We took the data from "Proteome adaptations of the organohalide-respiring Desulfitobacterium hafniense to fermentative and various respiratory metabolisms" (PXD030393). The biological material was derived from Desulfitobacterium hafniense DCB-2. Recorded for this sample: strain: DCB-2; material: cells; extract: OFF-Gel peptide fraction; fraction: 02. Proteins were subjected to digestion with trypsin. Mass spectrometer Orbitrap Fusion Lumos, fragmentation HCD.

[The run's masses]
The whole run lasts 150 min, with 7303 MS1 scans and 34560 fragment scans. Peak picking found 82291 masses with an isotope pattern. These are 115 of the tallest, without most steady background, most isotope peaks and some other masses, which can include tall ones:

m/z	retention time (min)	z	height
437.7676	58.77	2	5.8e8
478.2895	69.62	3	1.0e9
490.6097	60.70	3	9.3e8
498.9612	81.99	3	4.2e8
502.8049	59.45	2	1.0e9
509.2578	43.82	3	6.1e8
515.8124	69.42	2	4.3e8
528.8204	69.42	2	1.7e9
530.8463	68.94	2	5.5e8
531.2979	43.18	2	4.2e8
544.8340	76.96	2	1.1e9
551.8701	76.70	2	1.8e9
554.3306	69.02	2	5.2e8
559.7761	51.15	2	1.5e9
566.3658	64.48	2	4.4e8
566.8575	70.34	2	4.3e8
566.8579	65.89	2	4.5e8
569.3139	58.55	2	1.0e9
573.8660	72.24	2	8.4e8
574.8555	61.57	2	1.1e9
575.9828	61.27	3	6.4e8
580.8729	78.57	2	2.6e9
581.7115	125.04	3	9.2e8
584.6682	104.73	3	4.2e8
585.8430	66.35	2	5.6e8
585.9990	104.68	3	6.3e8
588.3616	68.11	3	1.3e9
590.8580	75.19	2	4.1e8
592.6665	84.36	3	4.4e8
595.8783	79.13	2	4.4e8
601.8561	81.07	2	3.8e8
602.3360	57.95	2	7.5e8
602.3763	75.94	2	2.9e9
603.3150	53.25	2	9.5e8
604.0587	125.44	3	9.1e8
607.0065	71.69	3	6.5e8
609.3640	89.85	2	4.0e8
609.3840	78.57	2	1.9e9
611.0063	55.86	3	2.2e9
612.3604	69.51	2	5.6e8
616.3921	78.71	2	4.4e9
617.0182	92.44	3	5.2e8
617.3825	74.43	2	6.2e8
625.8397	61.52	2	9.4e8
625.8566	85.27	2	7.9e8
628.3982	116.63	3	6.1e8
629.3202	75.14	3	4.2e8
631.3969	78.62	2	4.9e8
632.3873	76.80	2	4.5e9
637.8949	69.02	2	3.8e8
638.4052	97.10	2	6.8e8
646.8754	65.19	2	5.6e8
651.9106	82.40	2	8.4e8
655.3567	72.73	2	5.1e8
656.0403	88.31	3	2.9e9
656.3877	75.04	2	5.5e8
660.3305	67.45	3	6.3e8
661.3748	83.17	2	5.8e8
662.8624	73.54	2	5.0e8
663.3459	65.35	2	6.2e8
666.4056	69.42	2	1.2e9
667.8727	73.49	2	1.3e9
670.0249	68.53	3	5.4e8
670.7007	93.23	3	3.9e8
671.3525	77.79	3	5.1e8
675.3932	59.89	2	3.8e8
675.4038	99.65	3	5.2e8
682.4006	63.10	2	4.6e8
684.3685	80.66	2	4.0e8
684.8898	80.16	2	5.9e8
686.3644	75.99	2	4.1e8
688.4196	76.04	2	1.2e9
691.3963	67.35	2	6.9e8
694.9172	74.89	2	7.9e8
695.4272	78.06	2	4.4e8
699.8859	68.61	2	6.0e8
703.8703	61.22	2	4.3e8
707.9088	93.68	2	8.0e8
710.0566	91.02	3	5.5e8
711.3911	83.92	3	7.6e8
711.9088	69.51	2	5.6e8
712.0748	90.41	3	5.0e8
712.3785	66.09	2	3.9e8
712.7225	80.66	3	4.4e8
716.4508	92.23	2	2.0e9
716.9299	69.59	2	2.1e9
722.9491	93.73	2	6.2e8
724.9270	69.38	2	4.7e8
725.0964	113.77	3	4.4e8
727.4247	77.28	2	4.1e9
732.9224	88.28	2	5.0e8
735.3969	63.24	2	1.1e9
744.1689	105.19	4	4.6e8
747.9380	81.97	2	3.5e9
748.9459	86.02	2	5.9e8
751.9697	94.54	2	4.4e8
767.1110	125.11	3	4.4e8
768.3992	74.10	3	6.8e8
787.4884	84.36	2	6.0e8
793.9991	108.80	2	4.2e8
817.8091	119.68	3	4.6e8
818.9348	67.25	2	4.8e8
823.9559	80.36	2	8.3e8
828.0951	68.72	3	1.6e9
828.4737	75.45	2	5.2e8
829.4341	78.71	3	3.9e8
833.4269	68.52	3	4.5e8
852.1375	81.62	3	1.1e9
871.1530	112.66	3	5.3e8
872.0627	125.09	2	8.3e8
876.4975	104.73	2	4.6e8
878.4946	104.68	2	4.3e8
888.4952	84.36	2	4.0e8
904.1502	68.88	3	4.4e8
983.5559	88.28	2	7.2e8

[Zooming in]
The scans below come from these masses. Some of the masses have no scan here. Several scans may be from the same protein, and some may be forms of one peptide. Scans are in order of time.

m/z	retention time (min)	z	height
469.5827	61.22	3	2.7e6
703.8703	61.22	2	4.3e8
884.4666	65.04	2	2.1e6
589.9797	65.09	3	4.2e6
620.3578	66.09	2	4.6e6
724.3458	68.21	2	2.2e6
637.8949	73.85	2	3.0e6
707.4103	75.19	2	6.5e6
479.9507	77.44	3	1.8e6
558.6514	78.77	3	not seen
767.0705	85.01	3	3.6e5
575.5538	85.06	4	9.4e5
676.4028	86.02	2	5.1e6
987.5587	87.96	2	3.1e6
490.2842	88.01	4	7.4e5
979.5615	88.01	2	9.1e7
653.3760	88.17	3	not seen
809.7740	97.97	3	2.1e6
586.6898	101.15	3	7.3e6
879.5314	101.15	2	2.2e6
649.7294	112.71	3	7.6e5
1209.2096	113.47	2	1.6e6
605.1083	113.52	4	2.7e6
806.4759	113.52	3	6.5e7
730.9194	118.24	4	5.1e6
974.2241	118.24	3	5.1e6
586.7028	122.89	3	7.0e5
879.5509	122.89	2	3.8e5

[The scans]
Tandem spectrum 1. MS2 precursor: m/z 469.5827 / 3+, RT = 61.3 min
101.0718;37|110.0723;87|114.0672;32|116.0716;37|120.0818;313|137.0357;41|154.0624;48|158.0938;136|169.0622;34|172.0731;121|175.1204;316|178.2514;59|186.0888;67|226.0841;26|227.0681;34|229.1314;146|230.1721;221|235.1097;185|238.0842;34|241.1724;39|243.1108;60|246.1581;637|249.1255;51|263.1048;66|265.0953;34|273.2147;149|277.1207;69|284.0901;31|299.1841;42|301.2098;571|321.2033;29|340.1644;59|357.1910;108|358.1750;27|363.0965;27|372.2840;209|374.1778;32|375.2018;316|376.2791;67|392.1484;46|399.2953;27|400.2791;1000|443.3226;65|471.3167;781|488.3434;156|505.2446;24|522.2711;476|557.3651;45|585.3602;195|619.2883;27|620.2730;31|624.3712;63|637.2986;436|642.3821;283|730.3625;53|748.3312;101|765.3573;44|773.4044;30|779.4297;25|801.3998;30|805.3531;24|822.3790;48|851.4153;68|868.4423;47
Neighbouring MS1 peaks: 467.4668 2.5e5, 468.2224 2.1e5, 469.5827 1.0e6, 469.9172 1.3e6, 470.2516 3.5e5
Best candidate: [TMT6plex]-AVANGQDFEAR
ID confidence: almost certain, 99%
From: Iron-containing alcohol dehydrogenase (Dhaf_0514, B8FUT5)
Fragment assignments:
immonium Q: 101.0718
immonium F: 120.0818
y1-NH3: 158.0938
NG internal: 172.0731
y1: 175.1204
AN internal: 186.0888
y2-NH3: 229.1314
cleaved tag: 230.1721
DF-CO internal: 235.1097
ANG internal: 243.1108
y2: 246.1581
FE-CO internal: 249.1255
DF internal: 263.1048
a1: 273.2147
FE internal: 277.1207
b1: 301.2098
y3-H2O: 357.1910
y3-NH3: 358.1750
a2: 372.2840
y6-H2O++: 374.1778
y3: 375.2018
DFE internal: 392.1484
b2: 400.2791
a3: 443.3226
b3: 471.3167
y4-NH3: 505.2446
y4: 522.2711
a4: 557.3651
b4: 585.3602
y5-H2O: 619.2883
y5-NH3: 620.2730
b5-H2O: 624.3712
y5: 637.2986
b5: 642.3821
y6-NH3: 748.3312
y6: 765.3573
y7-NH3: 805.3531
y7: 822.3790
b7-NH3: 868.4423

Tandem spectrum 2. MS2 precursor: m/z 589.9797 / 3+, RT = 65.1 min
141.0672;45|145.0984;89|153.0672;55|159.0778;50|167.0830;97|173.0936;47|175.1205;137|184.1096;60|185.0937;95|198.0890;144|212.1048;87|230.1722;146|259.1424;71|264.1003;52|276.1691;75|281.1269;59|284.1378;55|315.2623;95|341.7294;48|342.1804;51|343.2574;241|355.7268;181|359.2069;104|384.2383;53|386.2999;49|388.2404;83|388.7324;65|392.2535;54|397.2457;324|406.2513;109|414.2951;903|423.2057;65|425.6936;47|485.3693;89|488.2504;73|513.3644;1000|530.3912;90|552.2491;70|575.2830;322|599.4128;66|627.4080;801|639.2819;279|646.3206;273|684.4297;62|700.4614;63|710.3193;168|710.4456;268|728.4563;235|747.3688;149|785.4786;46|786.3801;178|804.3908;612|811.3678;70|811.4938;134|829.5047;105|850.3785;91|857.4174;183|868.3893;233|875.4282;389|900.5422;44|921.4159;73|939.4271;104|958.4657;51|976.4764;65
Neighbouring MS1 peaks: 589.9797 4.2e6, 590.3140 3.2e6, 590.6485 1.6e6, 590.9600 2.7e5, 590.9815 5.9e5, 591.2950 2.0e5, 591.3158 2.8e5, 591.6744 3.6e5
Best candidate: [TMT6plex]-IAVNTTAGTASEM[Oxidation]TR
ID confidence: almost certain, 99%
From: Iron-containing alcohol dehydrogenase (Dhaf_0514, B8FUT5)
Fragment assignments:
GT-H2O internal: 141.0672
TA-CO internal: 145.0984
GT internal: 159.0778
TA internal: 173.0936
y1: 175.1205
y3++: 212.1048
cleaved tag: 230.1722
y2-NH3: 259.1424
y2: 276.1691
a1: 315.2623
b1: 343.2574
y3-CH4SO: 359.2069
a2: 386.2999
b2: 414.2951
y3: 423.2057
y8-H2O++: 425.6936
a3: 485.3693
y4-CH4SO: 488.2504
b3: 513.3644
y4: 552.2491
y5-CH4SO: 575.2830
a4: 599.4128
b4: 627.4080
y5: 639.2819
y6-CH4SO: 646.3206
a5: 700.4614
y6: 710.3193
b5-H2O: 710.4456
b5: 728.4563
y7-CH4SO: 747.3688
y8-CH4SO: 804.3908
y7: 811.3678
b6-H2O: 811.4938
b6: 829.5047
y8-H2O: 850.3785
y8: 868.3893
y9-CH4SO: 875.4282
b7: 900.5422
y9-H2O: 921.4159
y9: 939.4271
y10-CH4SO: 976.4764

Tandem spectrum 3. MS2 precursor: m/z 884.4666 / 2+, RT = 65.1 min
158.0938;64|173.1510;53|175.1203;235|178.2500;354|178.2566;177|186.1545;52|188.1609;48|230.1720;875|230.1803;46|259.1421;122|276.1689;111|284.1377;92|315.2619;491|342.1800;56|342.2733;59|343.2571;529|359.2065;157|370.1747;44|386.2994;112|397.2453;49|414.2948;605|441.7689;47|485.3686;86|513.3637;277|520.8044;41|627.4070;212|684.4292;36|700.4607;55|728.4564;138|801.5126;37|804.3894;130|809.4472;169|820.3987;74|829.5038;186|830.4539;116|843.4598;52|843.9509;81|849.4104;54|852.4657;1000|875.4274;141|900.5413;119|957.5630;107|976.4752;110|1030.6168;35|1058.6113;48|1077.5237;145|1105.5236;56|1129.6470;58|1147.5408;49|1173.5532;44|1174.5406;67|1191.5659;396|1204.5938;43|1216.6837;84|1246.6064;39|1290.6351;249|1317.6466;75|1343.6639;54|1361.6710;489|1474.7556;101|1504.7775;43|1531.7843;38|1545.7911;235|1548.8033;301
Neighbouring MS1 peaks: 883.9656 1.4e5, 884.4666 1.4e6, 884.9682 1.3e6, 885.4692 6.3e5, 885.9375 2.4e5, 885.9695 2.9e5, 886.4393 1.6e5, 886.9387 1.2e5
Same neutral mass as scan 2, at another charge and at about the same time. Recurring here: scan 2's b2, b3, b4, b5, b6, b7, y1 and y2.
Best candidate: [TMT6plex]-IAVNTTAGTASEM[Oxidation]TR
ID confidence: almost certain, 99%
From: Iron-containing alcohol dehydrogenase (Dhaf_0514, B8FUT5)
Fragment assignments:
y1-NH3: 158.0938
y1: 175.1203
cleaved tag: 230.1720
y2-NH3: 259.1421
y2: 276.1689
a1: 315.2619
b1: 343.2571
y3-CH4SO: 359.2065
a2: 386.2994
b2: 414.2948
a3: 485.3686
b3: 513.3637
b4: 627.4070
a5: 700.4607
b5: 728.4564
a6: 801.5126
y8-CH4SO: 804.3894
b6: 829.5038
precursor-CH4SO++: 852.4657
y9-CH4SO: 875.4274
b7: 900.5413
b8: 957.5630
y10-CH4SO: 976.4752
a9: 1030.6168
b9: 1058.6113
y11-CH4SO: 1077.5237
b10: 1129.6470
y12-CH4SO: 1191.5659
b11: 1216.6837
y13-CH4SO: 1290.6351
y14-CH4SO: 1361.6710
b13-H2O: 1474.7556

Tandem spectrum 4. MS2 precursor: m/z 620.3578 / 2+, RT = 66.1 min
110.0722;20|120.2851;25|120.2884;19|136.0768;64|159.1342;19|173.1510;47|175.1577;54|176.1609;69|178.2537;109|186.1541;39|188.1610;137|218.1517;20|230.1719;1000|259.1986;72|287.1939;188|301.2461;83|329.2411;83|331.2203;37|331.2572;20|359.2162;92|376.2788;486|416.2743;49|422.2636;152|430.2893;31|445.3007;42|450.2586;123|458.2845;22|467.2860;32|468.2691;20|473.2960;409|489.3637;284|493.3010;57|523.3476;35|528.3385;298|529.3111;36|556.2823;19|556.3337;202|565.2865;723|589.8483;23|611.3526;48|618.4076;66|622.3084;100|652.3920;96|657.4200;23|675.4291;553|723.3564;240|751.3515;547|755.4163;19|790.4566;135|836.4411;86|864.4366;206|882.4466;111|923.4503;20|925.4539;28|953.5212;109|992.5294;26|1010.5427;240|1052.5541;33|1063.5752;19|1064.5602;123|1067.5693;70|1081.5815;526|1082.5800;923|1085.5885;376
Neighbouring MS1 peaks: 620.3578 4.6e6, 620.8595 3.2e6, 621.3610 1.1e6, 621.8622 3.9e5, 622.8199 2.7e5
Best candidate: [TMT6plex]-GYDGEIK[TMT6plex]
ID confidence: almost certain, 99%
From: Cobalt ABC transporter, inner membrane subunit CbiQ (Dhaf_2603, B8FVC1)
Fragment assignments:
immonium Y: 136.0768
cleaved tag: 230.1719
a1: 259.1986
b1: 287.1939
y1: 376.2788
a2: 422.2636
b2: 450.2586
y2: 489.3637
b3: 565.2865
precursor-H2O++: 611.3526
y3: 618.4076
b4: 622.3084
y4-H2O: 657.4200
y4: 675.4291
a5: 723.3564
b5: 751.3515
y5: 790.4566
a6: 836.4411
b6: 864.4366
y6: 953.5212

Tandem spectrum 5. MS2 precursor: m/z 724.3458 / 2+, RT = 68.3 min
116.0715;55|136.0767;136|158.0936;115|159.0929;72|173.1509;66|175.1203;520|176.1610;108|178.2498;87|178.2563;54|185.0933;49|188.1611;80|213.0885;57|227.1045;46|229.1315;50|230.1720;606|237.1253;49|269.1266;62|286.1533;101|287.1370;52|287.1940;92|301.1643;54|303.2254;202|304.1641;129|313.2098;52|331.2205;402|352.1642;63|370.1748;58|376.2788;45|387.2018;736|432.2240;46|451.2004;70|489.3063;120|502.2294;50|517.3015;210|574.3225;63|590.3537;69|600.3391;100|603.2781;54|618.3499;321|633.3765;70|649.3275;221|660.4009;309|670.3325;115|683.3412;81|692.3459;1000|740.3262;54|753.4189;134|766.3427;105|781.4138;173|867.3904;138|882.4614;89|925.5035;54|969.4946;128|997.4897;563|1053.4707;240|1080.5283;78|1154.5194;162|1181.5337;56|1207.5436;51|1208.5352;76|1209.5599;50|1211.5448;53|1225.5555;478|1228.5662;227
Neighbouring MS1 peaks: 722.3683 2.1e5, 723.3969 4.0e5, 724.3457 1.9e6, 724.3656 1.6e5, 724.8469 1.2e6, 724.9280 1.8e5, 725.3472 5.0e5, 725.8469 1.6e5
Best candidate: [TMT6plex]-TWTYTDM[Oxidation]ER
ID confidence: almost certain, 99%
From: AMP-dependent synthetase and ligase (Dhaf_3638, B8FQW8)
Fragment assignments:
immonium Y: 136.0767
y1-NH3: 158.0936
immonium W: 159.0929
y1: 175.1203
cleaved tag: 230.1720
y2-H2O: 286.1533
y2-NH3: 287.1370
a1: 303.2254
y2: 304.1641
b1: 331.2205
y3-CH4SO: 387.2018
y3: 451.2004
a2: 489.3063
y4-CH4SO: 502.2294
b2: 517.3015
a3: 590.3537
b3-H2O: 600.3391
y5-CH4SO: 603.2781
b3: 618.3499
precursor-CH4SO++: 692.3459
a4: 753.4189
y6-CH4SO: 766.3427
b4: 781.4138
y7-CH4SO: 867.3904
b5: 882.4614
a6: 969.4946
b6: 997.4897
y8-CH4SO: 1053.4707
b7-CH4SO: 1080.5283

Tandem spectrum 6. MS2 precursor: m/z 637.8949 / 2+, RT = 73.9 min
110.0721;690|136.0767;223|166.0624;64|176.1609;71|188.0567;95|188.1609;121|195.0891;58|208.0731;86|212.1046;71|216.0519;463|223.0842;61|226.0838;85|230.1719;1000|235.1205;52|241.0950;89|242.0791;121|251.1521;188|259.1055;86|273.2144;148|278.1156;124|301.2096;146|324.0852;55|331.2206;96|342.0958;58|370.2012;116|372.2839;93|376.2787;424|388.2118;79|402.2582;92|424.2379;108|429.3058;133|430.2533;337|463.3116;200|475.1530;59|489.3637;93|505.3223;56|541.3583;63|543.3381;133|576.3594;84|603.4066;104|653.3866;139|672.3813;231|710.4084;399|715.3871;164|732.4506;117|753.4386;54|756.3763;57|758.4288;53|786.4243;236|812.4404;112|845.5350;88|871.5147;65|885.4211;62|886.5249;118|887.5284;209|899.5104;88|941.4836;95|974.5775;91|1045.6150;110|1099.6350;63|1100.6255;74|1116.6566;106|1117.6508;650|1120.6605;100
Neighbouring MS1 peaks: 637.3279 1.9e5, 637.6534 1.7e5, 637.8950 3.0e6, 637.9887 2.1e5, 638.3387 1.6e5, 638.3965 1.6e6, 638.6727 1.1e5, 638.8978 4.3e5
Best candidate: [TMT6plex]-AEIENIK[TMT6plex]
ID confidence: almost certain, 99%
Fragment assignments:
cleaved tag: 230.1719
a1: 273.2144
b1: 301.2096
y1: 376.2787
a2: 402.2582
b2: 430.2533
y2: 489.3637
b3: 543.3381
y3: 603.4066
b4: 672.3813
y4: 732.4506
a5: 758.4288
b5: 786.4243
y5: 845.5350
a6: 871.5147
b6: 899.5104
y6: 974.5775

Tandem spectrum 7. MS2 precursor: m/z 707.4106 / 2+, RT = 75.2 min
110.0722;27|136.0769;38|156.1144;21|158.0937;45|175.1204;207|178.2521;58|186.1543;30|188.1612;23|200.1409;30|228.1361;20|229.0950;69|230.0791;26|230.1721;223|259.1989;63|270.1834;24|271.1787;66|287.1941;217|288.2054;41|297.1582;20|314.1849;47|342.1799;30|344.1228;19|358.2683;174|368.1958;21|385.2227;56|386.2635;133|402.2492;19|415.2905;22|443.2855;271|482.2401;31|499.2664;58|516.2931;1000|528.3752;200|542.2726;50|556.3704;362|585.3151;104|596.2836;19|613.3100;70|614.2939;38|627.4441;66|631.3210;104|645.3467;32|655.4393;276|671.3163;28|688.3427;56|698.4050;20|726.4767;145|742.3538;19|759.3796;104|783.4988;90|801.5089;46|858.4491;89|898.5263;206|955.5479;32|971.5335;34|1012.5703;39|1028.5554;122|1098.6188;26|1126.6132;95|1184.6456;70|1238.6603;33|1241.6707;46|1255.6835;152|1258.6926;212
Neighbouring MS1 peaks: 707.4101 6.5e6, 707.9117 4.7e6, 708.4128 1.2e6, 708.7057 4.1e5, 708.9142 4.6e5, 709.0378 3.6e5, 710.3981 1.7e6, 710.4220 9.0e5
Best candidate: [TMT6plex]-GVGLVAGN[Deamidated]GGNIR
ID confidence: almost certain, 99%
From: Iron-containing alcohol dehydrogenase (Dhaf_0514, B8FUT5)
Fragment assignments:
y1-NH3: 158.0937
y1: 175.1204
NI-CO internal: 200.1409
NI internal: 228.1361
GGN internal: 229.0950
GN[Deamidated]G internal: 230.0791
cleaved tag: 230.1721
a1: 259.1989
VGL internal: 270.1834
y2-NH3: 271.1787
b1: 287.1941
y2: 288.2054
GGNI internal: 342.1799
N[Deamidated]GGN internal: 344.1228
a2: 358.2683
y3-NH3: 385.2227
b2: 386.2635
y3: 402.2492
a3: 415.2905
b3: 443.2855
y5-NH3: 499.2664
y5: 516.2931
a4: 528.3752
b4: 556.3704
y6-NH3: 614.2939
a5: 627.4441
y6: 631.3210
b5: 655.4393
y7-NH3: 671.3163
y7: 688.3427
precursor-H2O++: 698.4050
b6: 726.4767
y8-NH3: 742.3538
y8: 759.3796
b7: 783.4988
y9: 858.4491
b8: 898.5263
b9: 955.5479
y10: 971.5335
b10: 1012.5703
y11: 1028.5554
a11: 1098.6188
b11: 1126.6132

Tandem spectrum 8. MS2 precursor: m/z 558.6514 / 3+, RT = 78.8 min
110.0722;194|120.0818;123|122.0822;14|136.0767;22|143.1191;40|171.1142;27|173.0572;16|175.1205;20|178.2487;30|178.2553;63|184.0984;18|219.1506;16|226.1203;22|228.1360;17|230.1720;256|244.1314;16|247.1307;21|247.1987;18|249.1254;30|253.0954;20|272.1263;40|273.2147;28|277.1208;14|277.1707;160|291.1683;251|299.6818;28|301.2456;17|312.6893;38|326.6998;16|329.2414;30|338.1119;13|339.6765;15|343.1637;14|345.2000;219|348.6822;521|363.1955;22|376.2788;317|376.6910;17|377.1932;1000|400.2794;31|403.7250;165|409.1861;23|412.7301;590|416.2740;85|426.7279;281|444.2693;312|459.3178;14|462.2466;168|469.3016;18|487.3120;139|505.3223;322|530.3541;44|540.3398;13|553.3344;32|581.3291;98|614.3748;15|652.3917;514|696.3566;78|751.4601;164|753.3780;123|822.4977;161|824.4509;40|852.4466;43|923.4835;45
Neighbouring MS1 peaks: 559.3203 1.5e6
Best candidate: [TMT6plex]-N[Deamidated]VHDGVAVFEK[TMT6plex]
ID confidence: almost certain, 99%
From: Iron-containing alcohol dehydrogenase (Dhaf_0514, B8FUT5)
Fragment assignments:
immonium H: 110.0722
immonium F: 120.0818
VA-CO internal: 143.1191
VA internal: 171.1142
DG internal: 173.0572
GVA internal: 228.1360
cleaved tag: 230.1720
FE-CO internal: 249.1254
HD internal: 253.0954
DGV internal: 272.1263
FE internal: 277.1208
b3++: 291.1683
y3++: 326.6998
b4-H2O++: 339.6765
DGVA internal: 343.1637
b1: 345.2000
b4++: 348.6822
y1: 376.2788
b5++: 377.1932
VHDG internal: 409.1861
a2: 416.2740
b6++: 426.7279
b2: 444.2693
b7++: 462.2466
y2-H2O: 487.3120
y2: 505.3223
a3: 553.3344
b3: 581.3291
y3: 652.3917
b4: 696.3566
y4: 751.4601
b5: 753.3780
y5: 822.4977
a6: 824.4509
b6: 852.4466
b7: 923.4835

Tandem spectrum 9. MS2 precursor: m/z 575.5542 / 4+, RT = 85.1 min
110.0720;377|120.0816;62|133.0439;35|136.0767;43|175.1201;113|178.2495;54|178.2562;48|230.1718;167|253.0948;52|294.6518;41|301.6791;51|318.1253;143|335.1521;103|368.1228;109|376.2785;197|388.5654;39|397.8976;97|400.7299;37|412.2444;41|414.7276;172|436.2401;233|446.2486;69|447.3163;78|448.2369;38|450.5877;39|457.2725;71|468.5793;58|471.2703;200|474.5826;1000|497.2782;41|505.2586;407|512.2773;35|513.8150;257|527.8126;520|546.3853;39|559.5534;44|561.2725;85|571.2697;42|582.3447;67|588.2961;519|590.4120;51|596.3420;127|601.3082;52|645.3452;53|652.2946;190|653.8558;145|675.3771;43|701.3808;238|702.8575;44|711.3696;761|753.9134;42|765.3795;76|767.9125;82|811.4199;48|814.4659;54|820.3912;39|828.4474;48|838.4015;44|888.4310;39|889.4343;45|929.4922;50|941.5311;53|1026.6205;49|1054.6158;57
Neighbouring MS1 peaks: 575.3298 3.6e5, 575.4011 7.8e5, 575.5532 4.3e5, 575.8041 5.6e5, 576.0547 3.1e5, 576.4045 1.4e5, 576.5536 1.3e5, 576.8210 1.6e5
Best candidate: [TMT6plex]-TDRPELIHDDLLM[Oxidation]GIC[Carbamidomethyl]R
ID confidence: almost certain, 99%
From: GTPase HflX (hflX, B8FWD8)
Fragment assignments:
immonium H: 110.0720
immonium C(cam): 133.0439
y1: 175.1201
cleaved tag: 230.1718
HD internal: 253.0948
b3++: 301.6791
y2-NH3: 318.1253
y2: 335.1521
HDD internal: 368.1228
b8+++: 397.8976
b5++: 414.7276
b9+++: 436.2401
b2: 446.2486
y3: 448.2369
b6++: 471.2703
b10+++: 474.5826
y4: 505.2586
b11+++: 512.2773
b7++: 527.8126
precursor-CH4SO++++: 559.5534
y5-CH4SO: 588.2961
b8++: 596.3420
b9-NH3++: 645.3452
y5: 652.2946
b9++: 653.8558
y6-CH4SO: 701.3808
b10-NH3++: 702.8575
b10++: 711.3696
y6: 765.3795
b11++: 767.9125
b5-NH3: 811.4199
y7-CH4SO: 814.4659
b5: 828.4474
y8-CH4SO: 929.4922
b6: 941.5311
a7: 1026.6205
b7: 1054.6158

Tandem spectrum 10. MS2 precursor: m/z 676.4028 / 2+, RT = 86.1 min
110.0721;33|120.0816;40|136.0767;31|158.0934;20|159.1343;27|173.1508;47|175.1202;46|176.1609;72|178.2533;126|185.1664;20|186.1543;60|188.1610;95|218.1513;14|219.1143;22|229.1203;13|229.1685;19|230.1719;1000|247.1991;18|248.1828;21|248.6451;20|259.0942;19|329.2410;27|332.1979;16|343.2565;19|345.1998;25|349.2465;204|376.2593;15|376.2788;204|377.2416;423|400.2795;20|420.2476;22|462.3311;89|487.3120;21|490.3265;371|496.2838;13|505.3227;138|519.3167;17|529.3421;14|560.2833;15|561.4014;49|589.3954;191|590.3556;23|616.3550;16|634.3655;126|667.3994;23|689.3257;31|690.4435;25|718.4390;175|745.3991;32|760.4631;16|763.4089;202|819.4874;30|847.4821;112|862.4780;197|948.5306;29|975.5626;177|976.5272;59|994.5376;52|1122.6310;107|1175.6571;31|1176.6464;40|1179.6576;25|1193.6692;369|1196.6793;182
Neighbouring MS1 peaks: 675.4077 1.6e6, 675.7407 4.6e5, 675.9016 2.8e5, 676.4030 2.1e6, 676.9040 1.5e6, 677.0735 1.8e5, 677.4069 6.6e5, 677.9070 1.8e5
Best candidate: [TMT6plex]-FLVEEEK[TMT6plex]
ID confidence: almost certain, 99%
From: AMP-dependent synthetase and ligase (Dhaf_3638, B8FQW8)
Fragment assignments:
immonium F: 120.0816
VE internal: 229.1203
cleaved tag: 230.1719
EE internal: 259.0942
a1: 349.2465
y1: 376.2788
b1: 377.2416
a2: 462.3311
y2-H2O: 487.3120
b2: 490.3265
y2: 505.3227
a3: 561.4014
b3: 589.3954
y3-H2O: 616.3550
y3: 634.3655
precursor-H2O++: 667.3994
a4: 690.4435
b4: 718.4390
y4-H2O: 745.3991
y4: 763.4089
a5: 819.4874
b5: 847.4821
y5: 862.4780
a6: 948.5306
y6: 975.5626
b6: 976.5272

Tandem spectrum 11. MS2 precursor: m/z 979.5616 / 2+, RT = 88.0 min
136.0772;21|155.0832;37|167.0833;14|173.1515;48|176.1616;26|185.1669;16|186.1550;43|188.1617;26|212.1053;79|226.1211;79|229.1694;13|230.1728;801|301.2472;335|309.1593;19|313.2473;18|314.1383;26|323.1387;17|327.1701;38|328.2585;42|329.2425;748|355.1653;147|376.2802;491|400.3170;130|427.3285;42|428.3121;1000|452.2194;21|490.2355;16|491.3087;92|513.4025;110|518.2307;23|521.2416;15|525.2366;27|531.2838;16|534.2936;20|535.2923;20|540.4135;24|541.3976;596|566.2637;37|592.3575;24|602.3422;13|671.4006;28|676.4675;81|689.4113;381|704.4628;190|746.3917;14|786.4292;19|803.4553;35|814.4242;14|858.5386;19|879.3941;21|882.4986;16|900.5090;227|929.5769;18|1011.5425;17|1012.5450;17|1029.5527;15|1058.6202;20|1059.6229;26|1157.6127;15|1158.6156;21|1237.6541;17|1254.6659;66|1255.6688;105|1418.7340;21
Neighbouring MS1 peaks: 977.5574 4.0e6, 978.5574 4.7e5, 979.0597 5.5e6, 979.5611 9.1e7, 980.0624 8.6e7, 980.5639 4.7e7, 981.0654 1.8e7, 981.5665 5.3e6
Best candidate: [TMT6plex]-VVIYPGAEPNPTDK[TMT6plex]
ID confidence: almost certain, 99%
From: Iron-containing alcohol dehydrogenase (Dhaf_0514, B8FUT5)
Fragment assignments:
immonium Y: 136.0772
PG internal: 155.0832
PN internal: 212.1053
PGA internal: 226.1211
cleaved tag: 230.1728
a1: 301.2472
PNP internal: 309.1593
PTD internal: 314.1383
b1: 329.2425
PGAE internal: 355.1653
y1: 376.2802
a2: 400.3170
b2: 428.3121
PGAEP internal: 452.2194
y2: 491.3087
a3: 513.4025
PNPTD internal: 525.2366
b3: 541.3976
PGAEPN internal: 566.2637
y3: 592.3575
y4-H2O: 671.4006
a4: 676.4675
y4: 689.4113
b4: 704.4628
y5-NH3: 786.4292
y5: 803.4553
b6: 858.5386
y6-H2O: 882.4986
y6: 900.5090
b7: 929.5769
y7-H2O: 1011.5425
y7-H2O iso1: 1012.5450
y7: 1029.5527
b8: 1058.6202
b8 iso1: 1059.6229
y9: 1157.6127
y9 iso1: 1158.6156
y10: 1254.6659

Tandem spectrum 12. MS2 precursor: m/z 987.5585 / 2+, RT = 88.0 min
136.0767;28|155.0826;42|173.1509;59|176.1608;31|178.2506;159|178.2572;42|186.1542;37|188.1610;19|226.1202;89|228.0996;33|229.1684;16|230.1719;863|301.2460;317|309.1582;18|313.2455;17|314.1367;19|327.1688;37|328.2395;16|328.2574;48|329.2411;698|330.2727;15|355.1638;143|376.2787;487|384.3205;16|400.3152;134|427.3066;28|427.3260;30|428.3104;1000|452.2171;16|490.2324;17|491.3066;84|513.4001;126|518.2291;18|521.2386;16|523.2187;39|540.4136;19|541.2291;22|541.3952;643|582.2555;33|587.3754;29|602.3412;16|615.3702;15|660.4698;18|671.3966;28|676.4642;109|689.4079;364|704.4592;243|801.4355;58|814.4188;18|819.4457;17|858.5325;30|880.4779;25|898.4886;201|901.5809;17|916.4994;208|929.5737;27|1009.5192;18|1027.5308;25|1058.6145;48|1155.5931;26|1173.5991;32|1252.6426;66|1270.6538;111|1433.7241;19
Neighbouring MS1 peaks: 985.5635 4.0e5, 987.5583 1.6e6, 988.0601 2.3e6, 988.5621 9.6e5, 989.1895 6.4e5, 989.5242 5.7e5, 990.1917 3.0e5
Best candidate: [TMT6plex]-VVIYPGAEP[Oxidation]NPTDK[TMT6plex]
ID confidence: about even, 40%
Other possibilities: none of these (about even, 60%)
From: Iron-containing alcohol dehydrogenase (Dhaf_0514, B8FUT5), if the peptide is right
Fragment assignments:
immonium Y: 136.0767
PG internal: 155.0826
PGA internal: 226.1202
P[Oxidation]N internal: 228.0996
cleaved tag: 230.1719
a1: 301.2460
AEP[Oxidation] internal: 314.1367
b1: 329.2411
PGAE internal: 355.1638
y1: 376.2787
a2: 400.3152
b2: 428.3104
y2: 491.3066
a3: 513.4001
P[Oxidation]NPTD internal: 541.2291
b3: 541.3952
PGAEP[Oxidation]N internal: 582.2555
y4-H2O: 671.3966
a4: 676.4642
y4: 689.4079
b4: 704.4592
b6: 858.5325
y6-H2O: 898.4886
a7: 901.5809
y6: 916.4994
b7: 929.5737
y7-H2O: 1027.5308
b8: 1058.6145
y9-H2O: 1155.5931
y9: 1173.5991
y10-H2O: 1252.6426
y10: 1270.6538
y11: 1433.7241

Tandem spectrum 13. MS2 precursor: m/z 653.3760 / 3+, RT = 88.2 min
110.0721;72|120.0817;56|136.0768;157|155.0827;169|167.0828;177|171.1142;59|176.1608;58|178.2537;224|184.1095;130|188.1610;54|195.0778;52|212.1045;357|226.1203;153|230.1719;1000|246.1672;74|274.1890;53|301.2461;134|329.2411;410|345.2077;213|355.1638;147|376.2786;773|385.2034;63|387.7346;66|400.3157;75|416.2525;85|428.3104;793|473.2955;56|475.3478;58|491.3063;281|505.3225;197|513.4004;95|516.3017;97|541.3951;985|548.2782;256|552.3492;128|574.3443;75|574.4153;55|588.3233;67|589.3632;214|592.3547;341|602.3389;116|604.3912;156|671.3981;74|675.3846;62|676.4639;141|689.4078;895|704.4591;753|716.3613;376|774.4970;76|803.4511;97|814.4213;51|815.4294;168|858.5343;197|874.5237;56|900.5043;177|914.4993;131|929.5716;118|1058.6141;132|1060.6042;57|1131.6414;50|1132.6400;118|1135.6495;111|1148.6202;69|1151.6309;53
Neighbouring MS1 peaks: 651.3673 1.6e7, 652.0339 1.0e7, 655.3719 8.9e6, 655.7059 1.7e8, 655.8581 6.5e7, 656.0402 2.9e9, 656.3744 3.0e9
The same neutral mass as scan 11, at another charge and at about the same time. Shared peaks include scan 11's b7, b8, y1, y2, y3, y4, y5 and y6.
Best candidate: [TMT6plex]-VVIYPGAEPNPTDK[TMT6plex]
ID confidence: almost certain, 99%
From: Iron-containing alcohol dehydrogenase (Dhaf_0514, B8FUT5)
Fragment assignments:
immonium Y: 136.0768
PG internal: 155.0827
PN-CO internal: 184.1095
PN internal: 212.1045
PGA internal: 226.1203
cleaved tag: 230.1719
a1: 301.2461
b1: 329.2411
y4++: 345.2077
PGAE internal: 355.1638
y1: 376.2786
a2: 400.3157
b2: 428.3104
y2-H2O: 473.2955
y2: 491.3063
a3: 513.4004
b3: 541.3951
y3-H2O: 574.3443
y3: 592.3547
y4-H2O: 671.3981
a4: 676.4639
y4: 689.4078
b4: 704.4591
y5: 803.4511
b6: 858.5343
y6: 900.5043
b7: 929.5716
b8: 1058.6141

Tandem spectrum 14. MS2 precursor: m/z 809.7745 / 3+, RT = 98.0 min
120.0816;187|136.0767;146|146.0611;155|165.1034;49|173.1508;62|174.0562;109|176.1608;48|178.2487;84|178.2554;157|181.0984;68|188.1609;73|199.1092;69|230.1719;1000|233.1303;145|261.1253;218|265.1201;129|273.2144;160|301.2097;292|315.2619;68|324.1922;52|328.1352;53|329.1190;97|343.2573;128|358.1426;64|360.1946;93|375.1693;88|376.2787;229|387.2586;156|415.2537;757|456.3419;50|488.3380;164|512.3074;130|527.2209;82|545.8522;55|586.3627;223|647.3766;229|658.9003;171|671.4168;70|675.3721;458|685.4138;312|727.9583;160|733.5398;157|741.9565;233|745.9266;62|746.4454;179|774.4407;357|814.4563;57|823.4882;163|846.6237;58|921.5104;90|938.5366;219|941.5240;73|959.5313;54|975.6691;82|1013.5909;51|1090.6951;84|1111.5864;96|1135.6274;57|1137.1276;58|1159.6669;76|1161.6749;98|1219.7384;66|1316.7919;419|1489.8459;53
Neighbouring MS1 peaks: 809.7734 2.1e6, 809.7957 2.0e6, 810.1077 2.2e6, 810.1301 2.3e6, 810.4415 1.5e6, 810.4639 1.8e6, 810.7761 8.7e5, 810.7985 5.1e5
Best candidate: [TMT6plex]-LINDEK[TMT6plex]PTLYPGTPTM[Oxidation]Y
ID confidence: almost certain, 98%
From: AMP-dependent synthetase and ligase (Dhaf_3638, B8FQW8)
Fragment assignments:
immonium Y: 136.0767
cleaved tag: 230.1719
y2-CH4SO: 265.1201
a1: 315.2619
y2: 329.1190
b1: 343.2573
b2: 456.3419
y4: 527.2209
b6++: 586.3627
b4: 685.4138
b9++: 741.9565
b5: 814.4563
b10++: 823.4882

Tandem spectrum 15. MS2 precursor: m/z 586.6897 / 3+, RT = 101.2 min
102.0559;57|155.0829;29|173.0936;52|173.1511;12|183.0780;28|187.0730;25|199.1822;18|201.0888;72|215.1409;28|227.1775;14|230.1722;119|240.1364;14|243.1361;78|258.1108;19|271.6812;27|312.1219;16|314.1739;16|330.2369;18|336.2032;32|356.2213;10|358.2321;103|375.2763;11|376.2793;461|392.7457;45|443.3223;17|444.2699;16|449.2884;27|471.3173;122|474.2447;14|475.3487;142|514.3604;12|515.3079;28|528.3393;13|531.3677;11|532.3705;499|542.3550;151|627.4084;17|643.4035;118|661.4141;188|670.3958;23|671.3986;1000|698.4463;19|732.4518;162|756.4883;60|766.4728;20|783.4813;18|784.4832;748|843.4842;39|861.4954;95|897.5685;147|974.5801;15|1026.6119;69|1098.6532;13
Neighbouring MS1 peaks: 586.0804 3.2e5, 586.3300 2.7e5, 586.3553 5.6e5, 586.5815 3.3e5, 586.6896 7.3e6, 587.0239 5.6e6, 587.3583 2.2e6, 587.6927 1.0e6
Best candidate: [TMT6plex]-QIAEIIEAEGVK[TMT6plex]
ID confidence: almost certain, 99%
From: Iron-containing alcohol dehydrogenase (Dhaf_0514, B8FUT5)
Fragment assignments:
immonium E: 102.0559
AE-CO internal: 173.0936
AE-H2O internal: 183.0780
EG internal: 187.0730
II-CO internal: 199.1822
AE internal: 201.0888
EI-CO internal: 215.1409
II internal: 227.1775
cleaved tag: 230.1722
EI internal: 243.1361
AEG internal: 258.1108
IAE internal: 314.1739
a1: 330.2369
EII internal: 356.2213
b1: 358.2321
y1: 376.2793
a2: 443.3223
b2: 471.3173
y2: 475.3487
a3: 514.3604
y3: 532.3705
b3: 542.3550
y4-H2O: 643.4035
y4: 661.4141
b4: 671.3986
y5: 732.4518
a5: 756.4883
b5-H2O: 766.4728
b5: 784.4832
y6-H2O: 843.4842
y6: 861.4954
b6: 897.5685
y7: 974.5801
b7: 1026.6119

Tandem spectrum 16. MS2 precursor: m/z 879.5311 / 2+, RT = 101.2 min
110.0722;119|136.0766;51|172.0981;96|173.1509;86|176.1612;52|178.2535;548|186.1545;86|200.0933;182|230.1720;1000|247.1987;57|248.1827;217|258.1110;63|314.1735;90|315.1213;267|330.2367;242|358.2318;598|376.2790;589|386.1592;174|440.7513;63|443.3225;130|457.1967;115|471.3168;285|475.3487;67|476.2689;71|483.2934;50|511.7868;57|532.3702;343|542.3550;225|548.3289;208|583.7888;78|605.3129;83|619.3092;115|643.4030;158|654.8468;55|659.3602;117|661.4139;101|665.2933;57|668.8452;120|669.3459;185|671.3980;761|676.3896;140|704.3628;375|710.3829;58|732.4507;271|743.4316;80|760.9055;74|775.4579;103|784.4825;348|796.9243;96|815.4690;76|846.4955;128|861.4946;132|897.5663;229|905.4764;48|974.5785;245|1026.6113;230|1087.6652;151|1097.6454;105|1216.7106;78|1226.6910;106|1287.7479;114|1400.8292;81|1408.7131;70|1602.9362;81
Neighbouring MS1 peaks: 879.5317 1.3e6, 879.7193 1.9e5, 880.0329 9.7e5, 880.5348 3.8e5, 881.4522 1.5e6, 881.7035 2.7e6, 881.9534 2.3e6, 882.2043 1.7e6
The same neutral mass as scan 15, in a different charge state and at about the same time. Shared peaks include scan 15's b7, y1, y2, y3, y4, y5, y6 and y7.
Best candidate: [TMT6plex]-QIAEIIEAEGVK[TMT6plex]
ID confidence: almost certain, 99%
From: Iron-containing alcohol dehydrogenase (Dhaf_0514, B8FUT5)
Fragment assignments:
cleaved tag: 230.1720
AEG internal: 258.1110
IAE internal: 314.1735
a1: 330.2367
b1: 358.2318
y1: 376.2790
a2: 443.3225
b2: 471.3168
y2: 475.3487
y3: 532.3702
b3: 542.3550
y4-H2O: 643.4030
y4: 661.4139
b4: 671.3980
y5: 732.4507
b5: 784.4825
y6: 861.4946
b6: 897.5663
y7: 974.5785
b7: 1026.6113
y8: 1087.6652
b8: 1097.6454
y9: 1216.7106
b9: 1226.6910
y10: 1287.7479
y11: 1400.8292

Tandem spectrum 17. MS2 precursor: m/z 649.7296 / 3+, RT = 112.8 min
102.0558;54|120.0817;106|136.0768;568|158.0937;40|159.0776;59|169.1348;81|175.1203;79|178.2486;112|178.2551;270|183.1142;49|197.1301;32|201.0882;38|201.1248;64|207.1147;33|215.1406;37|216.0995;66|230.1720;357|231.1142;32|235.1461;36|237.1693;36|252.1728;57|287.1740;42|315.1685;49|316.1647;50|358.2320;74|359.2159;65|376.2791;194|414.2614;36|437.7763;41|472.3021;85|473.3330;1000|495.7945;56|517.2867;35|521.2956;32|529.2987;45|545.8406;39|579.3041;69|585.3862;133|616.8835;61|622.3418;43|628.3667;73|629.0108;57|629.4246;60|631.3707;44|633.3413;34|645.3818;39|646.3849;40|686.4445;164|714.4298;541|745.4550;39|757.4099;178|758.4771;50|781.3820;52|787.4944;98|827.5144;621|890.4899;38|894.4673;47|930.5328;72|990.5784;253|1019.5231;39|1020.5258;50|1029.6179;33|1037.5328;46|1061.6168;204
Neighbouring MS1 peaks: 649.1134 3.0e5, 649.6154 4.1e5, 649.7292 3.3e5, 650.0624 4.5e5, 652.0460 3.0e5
Best candidate: [TMT6plex]-ELIELYAVTGGVPK[TMT6plex]
ID confidence: almost certain, 99%
From: ATPase (Dhaf_4501, B8FWK4)
Fragment assignments:
immonium E: 102.0558
immonium Y: 136.0768
TG internal: 159.0776
VP-CO internal: 169.1348
VT-H2O internal: 183.1142
VP internal: 197.1301
VT internal: 201.1248
TGG internal: 216.0995
cleaved tag: 230.1720
y2++: 237.1693
VTGG internal: 315.1685
b1: 359.2159
y1: 376.2791
b2: 472.3021
y2: 473.3330
b3: 585.3862
y4: 629.4246
y5: 686.4445
b4: 714.4298
y6: 787.4944
b5: 827.5144
b6: 990.5784
b7: 1061.6168

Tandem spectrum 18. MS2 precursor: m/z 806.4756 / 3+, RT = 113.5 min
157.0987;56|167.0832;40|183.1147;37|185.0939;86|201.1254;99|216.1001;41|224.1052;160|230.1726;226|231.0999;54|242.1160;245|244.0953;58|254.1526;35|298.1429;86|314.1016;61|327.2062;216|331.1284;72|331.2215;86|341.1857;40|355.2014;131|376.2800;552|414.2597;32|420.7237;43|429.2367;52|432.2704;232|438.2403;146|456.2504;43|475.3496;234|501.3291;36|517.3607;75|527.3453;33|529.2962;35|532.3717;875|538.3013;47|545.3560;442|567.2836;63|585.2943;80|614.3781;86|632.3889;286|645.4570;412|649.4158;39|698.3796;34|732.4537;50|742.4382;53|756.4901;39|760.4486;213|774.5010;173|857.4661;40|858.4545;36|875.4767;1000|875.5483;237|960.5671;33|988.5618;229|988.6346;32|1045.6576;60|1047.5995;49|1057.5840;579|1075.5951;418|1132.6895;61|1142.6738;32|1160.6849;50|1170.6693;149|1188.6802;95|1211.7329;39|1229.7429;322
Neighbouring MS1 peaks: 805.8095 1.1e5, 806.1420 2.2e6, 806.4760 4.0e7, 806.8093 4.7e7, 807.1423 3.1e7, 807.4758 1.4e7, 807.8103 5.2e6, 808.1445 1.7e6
Best candidate: [TMT6plex]-TTLSQDISIPSGLTELGVK[TMT6plex]
ID confidence: almost certain, 99%
From: Iron-containing alcohol dehydrogenase (Dhaf_0514, B8FUT5)
Fragment assignments:
GV internal: 157.0987
PS-H2O internal: 167.0832
LS-H2O internal: 183.1147
PS internal: 185.0939
LS internal: 201.1254
SQ internal: 216.1001
PSG-H2O internal: 224.1052
cleaved tag: 230.1726
TE internal: 231.0999
PSG internal: 242.1160
QD internal: 244.0953
SQD internal: 331.1284
b1: 331.2215
IPSG internal: 355.2014
y1: 376.2800
b2-H2O: 414.2597
DISI internal: 429.2367
b2: 432.2704
PSGLT internal: 456.2504
y2: 475.3496
a3: 517.3607
b3-H2O: 527.3453
y3: 532.3717
b3: 545.3560
PSGLTE internal: 585.2943
b4-H2O: 614.3781
b4: 632.3889
y4: 645.4570
a5: 732.4537
b5-H2O: 742.4382
y5-H2O: 756.4901
b5: 760.4486
y5: 774.5010
b6-H2O: 857.4661
b6-NH3: 858.4545
b6: 875.4767
y6: 875.5483
a7: 960.5671
b7: 988.5618
y7: 988.6346
y8: 1045.6576
a8: 1047.5995
b8-H2O: 1057.5840
b8: 1075.5951
y9: 1132.6895
a9: 1160.6849
b9-H2O: 1170.6693
b9: 1188.6802
y10-H2O: 1211.7329
y10: 1229.7429

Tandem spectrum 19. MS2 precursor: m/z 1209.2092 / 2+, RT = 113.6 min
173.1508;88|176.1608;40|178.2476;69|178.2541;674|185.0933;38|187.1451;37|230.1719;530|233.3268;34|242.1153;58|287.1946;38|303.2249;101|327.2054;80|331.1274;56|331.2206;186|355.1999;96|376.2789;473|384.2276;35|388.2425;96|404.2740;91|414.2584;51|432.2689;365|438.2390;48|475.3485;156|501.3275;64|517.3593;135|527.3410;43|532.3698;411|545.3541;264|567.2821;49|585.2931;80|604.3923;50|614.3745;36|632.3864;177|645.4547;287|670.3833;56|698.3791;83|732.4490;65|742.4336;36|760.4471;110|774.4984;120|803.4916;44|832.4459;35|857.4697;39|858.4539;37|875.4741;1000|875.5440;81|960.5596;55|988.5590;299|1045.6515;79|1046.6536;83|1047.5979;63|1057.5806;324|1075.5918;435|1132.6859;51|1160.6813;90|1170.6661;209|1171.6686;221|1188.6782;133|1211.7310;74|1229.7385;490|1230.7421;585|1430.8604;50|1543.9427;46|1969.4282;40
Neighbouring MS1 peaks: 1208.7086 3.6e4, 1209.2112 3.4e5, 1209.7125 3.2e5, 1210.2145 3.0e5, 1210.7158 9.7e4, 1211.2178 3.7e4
The same neutral mass as scan 18, in a different charge state and at about the same time. The peaks in common include that scan's y2, y3, y4, y5, y6, y8, y9 and y10.
Best candidate: [TMT6plex]-TTLSQDISIPSGLTELGVK[TMT6plex]
ID confidence: almost certain, 99%
From: Iron-containing alcohol dehydrogenase (Dhaf_0514, B8FUT5)
Fragment assignments:
PS internal: 185.0933
cleaved tag: 230.1719
PSG internal: 242.1153
a1: 303.2249
SQD internal: 331.1274
b1: 331.2206
IPSG internal: 355.1999
y1: 376.2789
a2: 404.2740
b2-H2O: 414.2584
b2: 432.2689
y2: 475.3485
a3: 517.3593
b3-H2O: 527.3410
y3: 532.3698
b3: 545.3541
PSGLTE internal: 585.2931
a4: 604.3923
b4-H2O: 614.3745
b4: 632.3864
y4: 645.4547
a5: 732.4490
b5-H2O: 742.4336
b5: 760.4471
y5: 774.4984
b6-H2O: 857.4697
b6-NH3: 858.4539
b6: 875.4741
y6: 875.5440
a7: 960.5596
b7: 988.5590
y8: 1045.6515
y8 iso1: 1046.6536
a8: 1047.5979
b8-H2O: 1057.5806
b8: 1075.5918
y9: 1132.6859
a9: 1160.6813
b9-H2O: 1170.6661
b9-H2O iso1: 1171.6686
b9: 1188.6782
y10-H2O: 1211.7310
y10: 1229.7385
y10 iso1: 1230.7421

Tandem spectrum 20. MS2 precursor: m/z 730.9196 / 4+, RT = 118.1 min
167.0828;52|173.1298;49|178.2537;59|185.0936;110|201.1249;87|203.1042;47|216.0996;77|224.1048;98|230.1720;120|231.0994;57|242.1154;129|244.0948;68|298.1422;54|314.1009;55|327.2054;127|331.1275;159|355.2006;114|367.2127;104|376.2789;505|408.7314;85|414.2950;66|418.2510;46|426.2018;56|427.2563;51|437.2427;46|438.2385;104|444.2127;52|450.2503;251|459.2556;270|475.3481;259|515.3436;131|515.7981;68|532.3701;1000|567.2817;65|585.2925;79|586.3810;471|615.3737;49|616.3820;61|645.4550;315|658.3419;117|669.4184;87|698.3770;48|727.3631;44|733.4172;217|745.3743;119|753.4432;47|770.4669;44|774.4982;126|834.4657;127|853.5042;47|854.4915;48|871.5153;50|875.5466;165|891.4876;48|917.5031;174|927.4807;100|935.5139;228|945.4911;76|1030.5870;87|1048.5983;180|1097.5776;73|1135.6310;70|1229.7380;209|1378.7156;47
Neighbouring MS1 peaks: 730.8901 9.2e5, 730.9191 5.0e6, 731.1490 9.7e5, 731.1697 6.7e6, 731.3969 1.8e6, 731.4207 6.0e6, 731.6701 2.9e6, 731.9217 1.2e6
Compared with scan 18, the neutral mass is about 503.24 Da heavier. The peaks in common include scan 18's y1, y2, y3, y4, y5, y6 and y10. Shifted by that mass: that scan's b1 to 834.4657 (b6 here), b2 to 935.5139 (b7 here), b3 to 1048.5983 (b8 here), b4 to 1135.6310 (b9 here), b6 to 1378.7156 (b11 here).
Best candidate: [TMT6plex]-ALTAM[Oxidation]TTLSQDISIPSGLTELGVK[TMT6plex]
ID confidence: almost certain, 99%
From: Iron-containing alcohol dehydrogenase (Dhaf_0514, B8FUT5)
Fragment assignments:
PS-H2O internal: 167.0828
LS-CO internal: 173.1298
PS internal: 185.0936
LS internal: 201.1249
TT internal: 203.1042
SQ internal: 216.0996
PSG-H2O internal: 224.1048
cleaved tag: 230.1720
TE internal: 231.0994
PSG internal: 242.1154
QD internal: 244.0948
SQD internal: 331.1275
IPSG internal: 355.2006
y1: 376.2789
b2: 414.2950
LSQD internal: 444.2127
y2: 475.3481
b3: 515.3436
y3: 532.3701
PSGLTE internal: 585.2925
b4: 586.3810
y10++: 615.3737
y4: 645.4550
b5-CH4SO: 669.4184
b5: 733.4172
b6-CH4SO: 770.4669
y5: 774.4982
b6: 834.4657
b7-CH4SO: 871.5153
y6: 875.5466
b7-H2O: 917.5031
b7: 935.5139
b8-H2O: 1030.5870
b8: 1048.5983
b9: 1135.6310
y10: 1229.7380
b11: 1378.7156

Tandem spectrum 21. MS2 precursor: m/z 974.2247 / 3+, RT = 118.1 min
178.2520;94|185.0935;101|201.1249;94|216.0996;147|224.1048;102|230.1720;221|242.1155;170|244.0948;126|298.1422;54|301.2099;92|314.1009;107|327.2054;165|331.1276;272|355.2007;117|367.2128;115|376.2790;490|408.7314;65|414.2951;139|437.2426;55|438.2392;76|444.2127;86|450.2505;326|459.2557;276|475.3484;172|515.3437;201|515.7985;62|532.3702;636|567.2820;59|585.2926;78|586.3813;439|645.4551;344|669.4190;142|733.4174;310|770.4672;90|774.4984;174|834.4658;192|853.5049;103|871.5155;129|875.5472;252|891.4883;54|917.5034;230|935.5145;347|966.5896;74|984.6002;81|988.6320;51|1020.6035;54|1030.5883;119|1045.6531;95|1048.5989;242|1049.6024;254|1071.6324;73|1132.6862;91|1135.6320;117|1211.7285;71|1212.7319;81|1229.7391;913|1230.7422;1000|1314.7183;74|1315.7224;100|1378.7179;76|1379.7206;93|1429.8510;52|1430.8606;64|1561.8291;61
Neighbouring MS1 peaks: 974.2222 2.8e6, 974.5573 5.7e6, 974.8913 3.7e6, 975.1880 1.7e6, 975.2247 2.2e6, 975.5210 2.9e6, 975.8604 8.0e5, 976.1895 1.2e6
The same neutral mass as scan 20, in a different charge state and at about the same time. Recurring here: scan 20's b11, y1, y2, y3, y4, y5, y6 and y10.
Best candidate: [TMT6plex]-ALTAM[Oxidation]TTLSQDISIPSGLTELGVK[TMT6plex]
ID confidence: almost certain, 99%
From: Iron-containing alcohol dehydrogenase (Dhaf_0514, B8FUT5)
Fragment assignments:
PS internal: 185.0935
LS internal: 201.1249
SQ internal: 216.0996
PSG-H2O internal: 224.1048
cleaved tag: 230.1720
PSG internal: 242.1155
QD internal: 244.0948
b1: 301.2099
SQD internal: 331.1276
IPSG internal: 355.2007
y1: 376.2790
b2: 414.2951
LSQD internal: 444.2127
y2: 475.3484
b3: 515.3437
y3: 532.3702
PSGLTE internal: 585.2926
b4: 586.3813
y4: 645.4551
b5-CH4SO: 669.4190
b5: 733.4174
b6-CH4SO: 770.4672
y5: 774.4984
b6: 834.4658
b7-CH4SO: 871.5155
y6: 875.5472
b7-H2O: 917.5034
b7: 935.5145
b8-CH4SO: 984.6002
y7: 988.6320
a8: 1020.6035
b8-H2O: 1030.5883
y8: 1045.6531
b8: 1048.5989
b8 iso1: 1049.6024
b9-CH4SO: 1071.6324
y9: 1132.6862
b9: 1135.6320
y10-H2O: 1211.7285
y10-H2O iso1: 1212.7319
y10: 1229.7391
y10 iso1: 1230.7422
b11-CH4SO: 1314.7183
b11-CH4SO iso1: 1315.7224
b11: 1378.7179
b11 iso1: 1379.7206
y12: 1429.8510
y12 iso1: 1430.8606

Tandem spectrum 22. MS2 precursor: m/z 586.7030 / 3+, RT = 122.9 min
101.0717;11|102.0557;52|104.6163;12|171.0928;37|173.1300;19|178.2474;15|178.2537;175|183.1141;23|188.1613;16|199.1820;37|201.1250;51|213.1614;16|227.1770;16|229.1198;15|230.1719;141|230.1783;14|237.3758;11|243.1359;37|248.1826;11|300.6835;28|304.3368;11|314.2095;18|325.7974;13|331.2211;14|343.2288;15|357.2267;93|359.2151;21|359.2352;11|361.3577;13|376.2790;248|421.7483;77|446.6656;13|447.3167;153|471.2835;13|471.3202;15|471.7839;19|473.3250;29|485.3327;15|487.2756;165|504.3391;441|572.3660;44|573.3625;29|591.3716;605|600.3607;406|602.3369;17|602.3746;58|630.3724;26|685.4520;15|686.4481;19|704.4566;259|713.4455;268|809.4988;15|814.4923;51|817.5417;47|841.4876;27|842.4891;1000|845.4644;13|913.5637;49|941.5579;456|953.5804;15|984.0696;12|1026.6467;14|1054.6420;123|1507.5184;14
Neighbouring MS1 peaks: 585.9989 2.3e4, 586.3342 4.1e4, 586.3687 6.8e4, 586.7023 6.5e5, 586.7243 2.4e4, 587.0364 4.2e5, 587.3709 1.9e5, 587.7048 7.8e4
Best candidate: [TMT6plex]-EQLIEVLLSGAK[TMT6plex]
ID confidence: almost certain, 99%
From: Transcriptional regulator, TetR family (Dhaf_1118, B8FZV4)
Fragment assignments:
immonium Q: 101.0717
immonium E: 102.0557
LS-CO internal: 173.1300
LS-H2O internal: 183.1141
LI-CO internal: 199.1820
LS internal: 201.1250
VL internal: 213.1614
LI internal: 227.1770
EV internal: 229.1198
cleaved tag: 230.1719
IE internal: 243.1359
LLS internal: 314.2095
a1: 331.2211
b1: 359.2151
y1: 376.2790
y2: 447.3167
b2: 487.2756
y3: 504.3391
a3: 572.3660
y4-H2O: 573.3625
y4: 591.3716
b3: 600.3607
a4: 685.4520
y5-H2O: 686.4481
y5: 704.4566
b4: 713.4455
a5: 814.4923
y6: 817.5417
b5: 842.4891
a6: 913.5637
b6: 941.5579
a7: 1026.6467
b7: 1054.6420

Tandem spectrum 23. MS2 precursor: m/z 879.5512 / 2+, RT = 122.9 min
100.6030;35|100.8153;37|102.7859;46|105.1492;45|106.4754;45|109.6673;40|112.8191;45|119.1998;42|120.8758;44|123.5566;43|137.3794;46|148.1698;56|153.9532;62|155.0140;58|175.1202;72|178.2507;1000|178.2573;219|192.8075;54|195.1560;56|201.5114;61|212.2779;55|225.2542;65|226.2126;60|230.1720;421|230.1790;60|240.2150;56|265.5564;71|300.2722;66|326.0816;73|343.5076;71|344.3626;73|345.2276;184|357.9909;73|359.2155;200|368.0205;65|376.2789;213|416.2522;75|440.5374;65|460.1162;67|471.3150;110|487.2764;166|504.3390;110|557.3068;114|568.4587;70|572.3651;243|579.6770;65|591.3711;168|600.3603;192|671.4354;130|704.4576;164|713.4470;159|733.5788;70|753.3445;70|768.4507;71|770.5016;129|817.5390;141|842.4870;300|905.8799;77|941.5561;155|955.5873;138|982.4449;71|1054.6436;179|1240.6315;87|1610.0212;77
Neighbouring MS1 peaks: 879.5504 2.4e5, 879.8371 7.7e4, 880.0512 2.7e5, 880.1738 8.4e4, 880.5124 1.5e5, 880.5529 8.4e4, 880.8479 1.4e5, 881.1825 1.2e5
The same neutral mass as scan 22, at another charge and at about the same time. The peaks in common include that scan's b5, b6, b7, y1, y3, y4, y5 and y6.
Best candidate: [TMT6plex]-EQLIEVLLSGAK[TMT6plex]
ID confidence: almost certain, 99%
From: Transcriptional regulator, TetR family (Dhaf_1118, B8FZV4)
Fragment assignments:
cleaved tag: 230.1720
b1: 359.2155
y1: 376.2789
b2: 487.2764
y3: 504.3390
a3: 572.3651
y4: 591.3711
b3: 600.3603
y5: 704.4576
b4: 713.4470
y6: 817.5390
b5: 842.4870
b6: 941.5561
b7: 1054.6436

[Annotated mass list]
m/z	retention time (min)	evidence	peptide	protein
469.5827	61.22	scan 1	[TMT6plex]-AVANGQDFEAR	Iron-containing alcohol dehydrogenase (B8FUT5)
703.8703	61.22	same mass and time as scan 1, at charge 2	[TMT6plex]-AVANGQDFEAR	Iron-containing alcohol dehydrogenase (B8FUT5)
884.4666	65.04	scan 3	[TMT6plex]-IAVNTTAGTASEM[Oxidation]TR	Iron-containing alcohol dehydrogenase (B8FUT5)
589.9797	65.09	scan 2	[TMT6plex]-IAVNTTAGTASEM[Oxidation]TR	Iron-containing alcohol dehydrogenase (B8FUT5)
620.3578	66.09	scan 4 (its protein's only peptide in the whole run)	[TMT6plex]-GYDGEIK[TMT6plex]	Cobalt ABC transporter, inner membrane subunit CbiQ (B8FVC1) (rests on one peptide)
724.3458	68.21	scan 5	[TMT6plex]-TWTYTDM[Oxidation]ER	AMP-dependent synthetase and ligase (B8FQW8)
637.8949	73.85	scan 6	[TMT6plex]-AEIENIK[TMT6plex]	-
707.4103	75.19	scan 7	[TMT6plex]-GVGLVAGN[Deamidated]GGNIR	Iron-containing alcohol dehydrogenase (B8FUT5)
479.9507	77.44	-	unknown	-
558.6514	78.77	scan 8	[TMT6plex]-N[Deamidated]VHDGVAVFEK[TMT6plex]	Iron-containing alcohol dehydrogenase (B8FUT5)
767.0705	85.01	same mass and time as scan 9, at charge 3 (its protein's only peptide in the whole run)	[TMT6plex]-TDRPELIHDDLLM[Oxidation]GIC[Carbamidomethyl]R	hflX (rests on one peptide)
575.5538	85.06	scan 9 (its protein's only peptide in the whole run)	[TMT6plex]-TDRPELIHDDLLM[Oxidation]GIC[Carbamidomethyl]R	hflX (rests on one peptide)
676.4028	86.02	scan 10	[TMT6plex]-FLVEEEK[TMT6plex]	AMP-dependent synthetase and ligase (B8FQW8)
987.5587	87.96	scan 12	[TMT6plex]-VVIYPGAEP[Oxidation]NPTDK[TMT6plex] (only a guess)	Iron-containing alcohol dehydrogenase (B8FUT5), if the peptide is right
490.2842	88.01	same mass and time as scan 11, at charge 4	[TMT6plex]-VVIYPGAEPNPTDK[TMT6plex]	Iron-containing alcohol dehydrogenase (B8FUT5)
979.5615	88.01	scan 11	[TMT6plex]-VVIYPGAEPNPTDK[TMT6plex]	Iron-containing alcohol dehydrogenase (B8FUT5)
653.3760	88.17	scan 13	[TMT6plex]-VVIYPGAEPNPTDK[TMT6plex]	Iron-containing alcohol dehydrogenase (B8FUT5)
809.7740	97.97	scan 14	[TMT6plex]-LINDEK[TMT6plex]PTLYPGTPTM[Oxidation]Y	AMP-dependent synthetase and ligase (B8FQW8)
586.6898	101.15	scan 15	[TMT6plex]-QIAEIIEAEGVK[TMT6plex]	Iron-containing alcohol dehydrogenase (B8FUT5)
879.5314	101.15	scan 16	[TMT6plex]-QIAEIIEAEGVK[TMT6plex]	Iron-containing alcohol dehydrogenase (B8FUT5)
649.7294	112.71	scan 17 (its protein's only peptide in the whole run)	[TMT6plex]-ELIELYAVTGGVPK[TMT6plex]	ATPase (B8FWK4) (rests on one peptide)
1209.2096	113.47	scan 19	[TMT6plex]-TTLSQDISIPSGLTELGVK[TMT6plex]	Iron-containing alcohol dehydrogenase (B8FUT5)
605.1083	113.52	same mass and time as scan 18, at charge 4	[TMT6plex]-TTLSQDISIPSGLTELGVK[TMT6plex]	Iron-containing alcohol dehydrogenase (B8FUT5)
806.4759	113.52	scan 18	[TMT6plex]-TTLSQDISIPSGLTELGVK[TMT6plex]	Iron-containing alcohol dehydrogenase (B8FUT5)
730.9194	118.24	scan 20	[TMT6plex]-ALTAM[Oxidation]TTLSQDISIPSGLTELGVK[TMT6plex]	Iron-containing alcohol dehydrogenase (B8FUT5)
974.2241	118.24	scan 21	[TMT6plex]-ALTAM[Oxidation]TTLSQDISIPSGLTELGVK[TMT6plex]	Iron-containing alcohol dehydrogenase (B8FUT5)
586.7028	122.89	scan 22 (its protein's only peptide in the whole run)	[TMT6plex]-EQLIEVLLSGAK[TMT6plex]	Transcriptional regulator, TetR family (B8FZV4) (rests on one peptide)
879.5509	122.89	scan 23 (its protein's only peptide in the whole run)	[TMT6plex]-EQLIEVLLSGAK[TMT6plex]	Transcriptional regulator, TetR family (B8FZV4) (rests on one peptide)

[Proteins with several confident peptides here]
- Scans 1, 2, 3, 7, 8, 11, 13, 15, 16, 18, 19, 20 and 21: 8 peptides of Iron-containing alcohol dehydrogenase (Dhaf_0514, B8FUT5). These scans cover residues 54-90, 110-122, 138-152, 234-244 and 327-350 of its 387 residues. Scan 12 may belong here too.
- Scans 5, 10 and 14: 3 peptides of AMP-dependent synthetase and ligase (Dhaf_3638, B8FQW8). These scans cover residues 48-56, 271-287 and 527-533 of its 543 residues.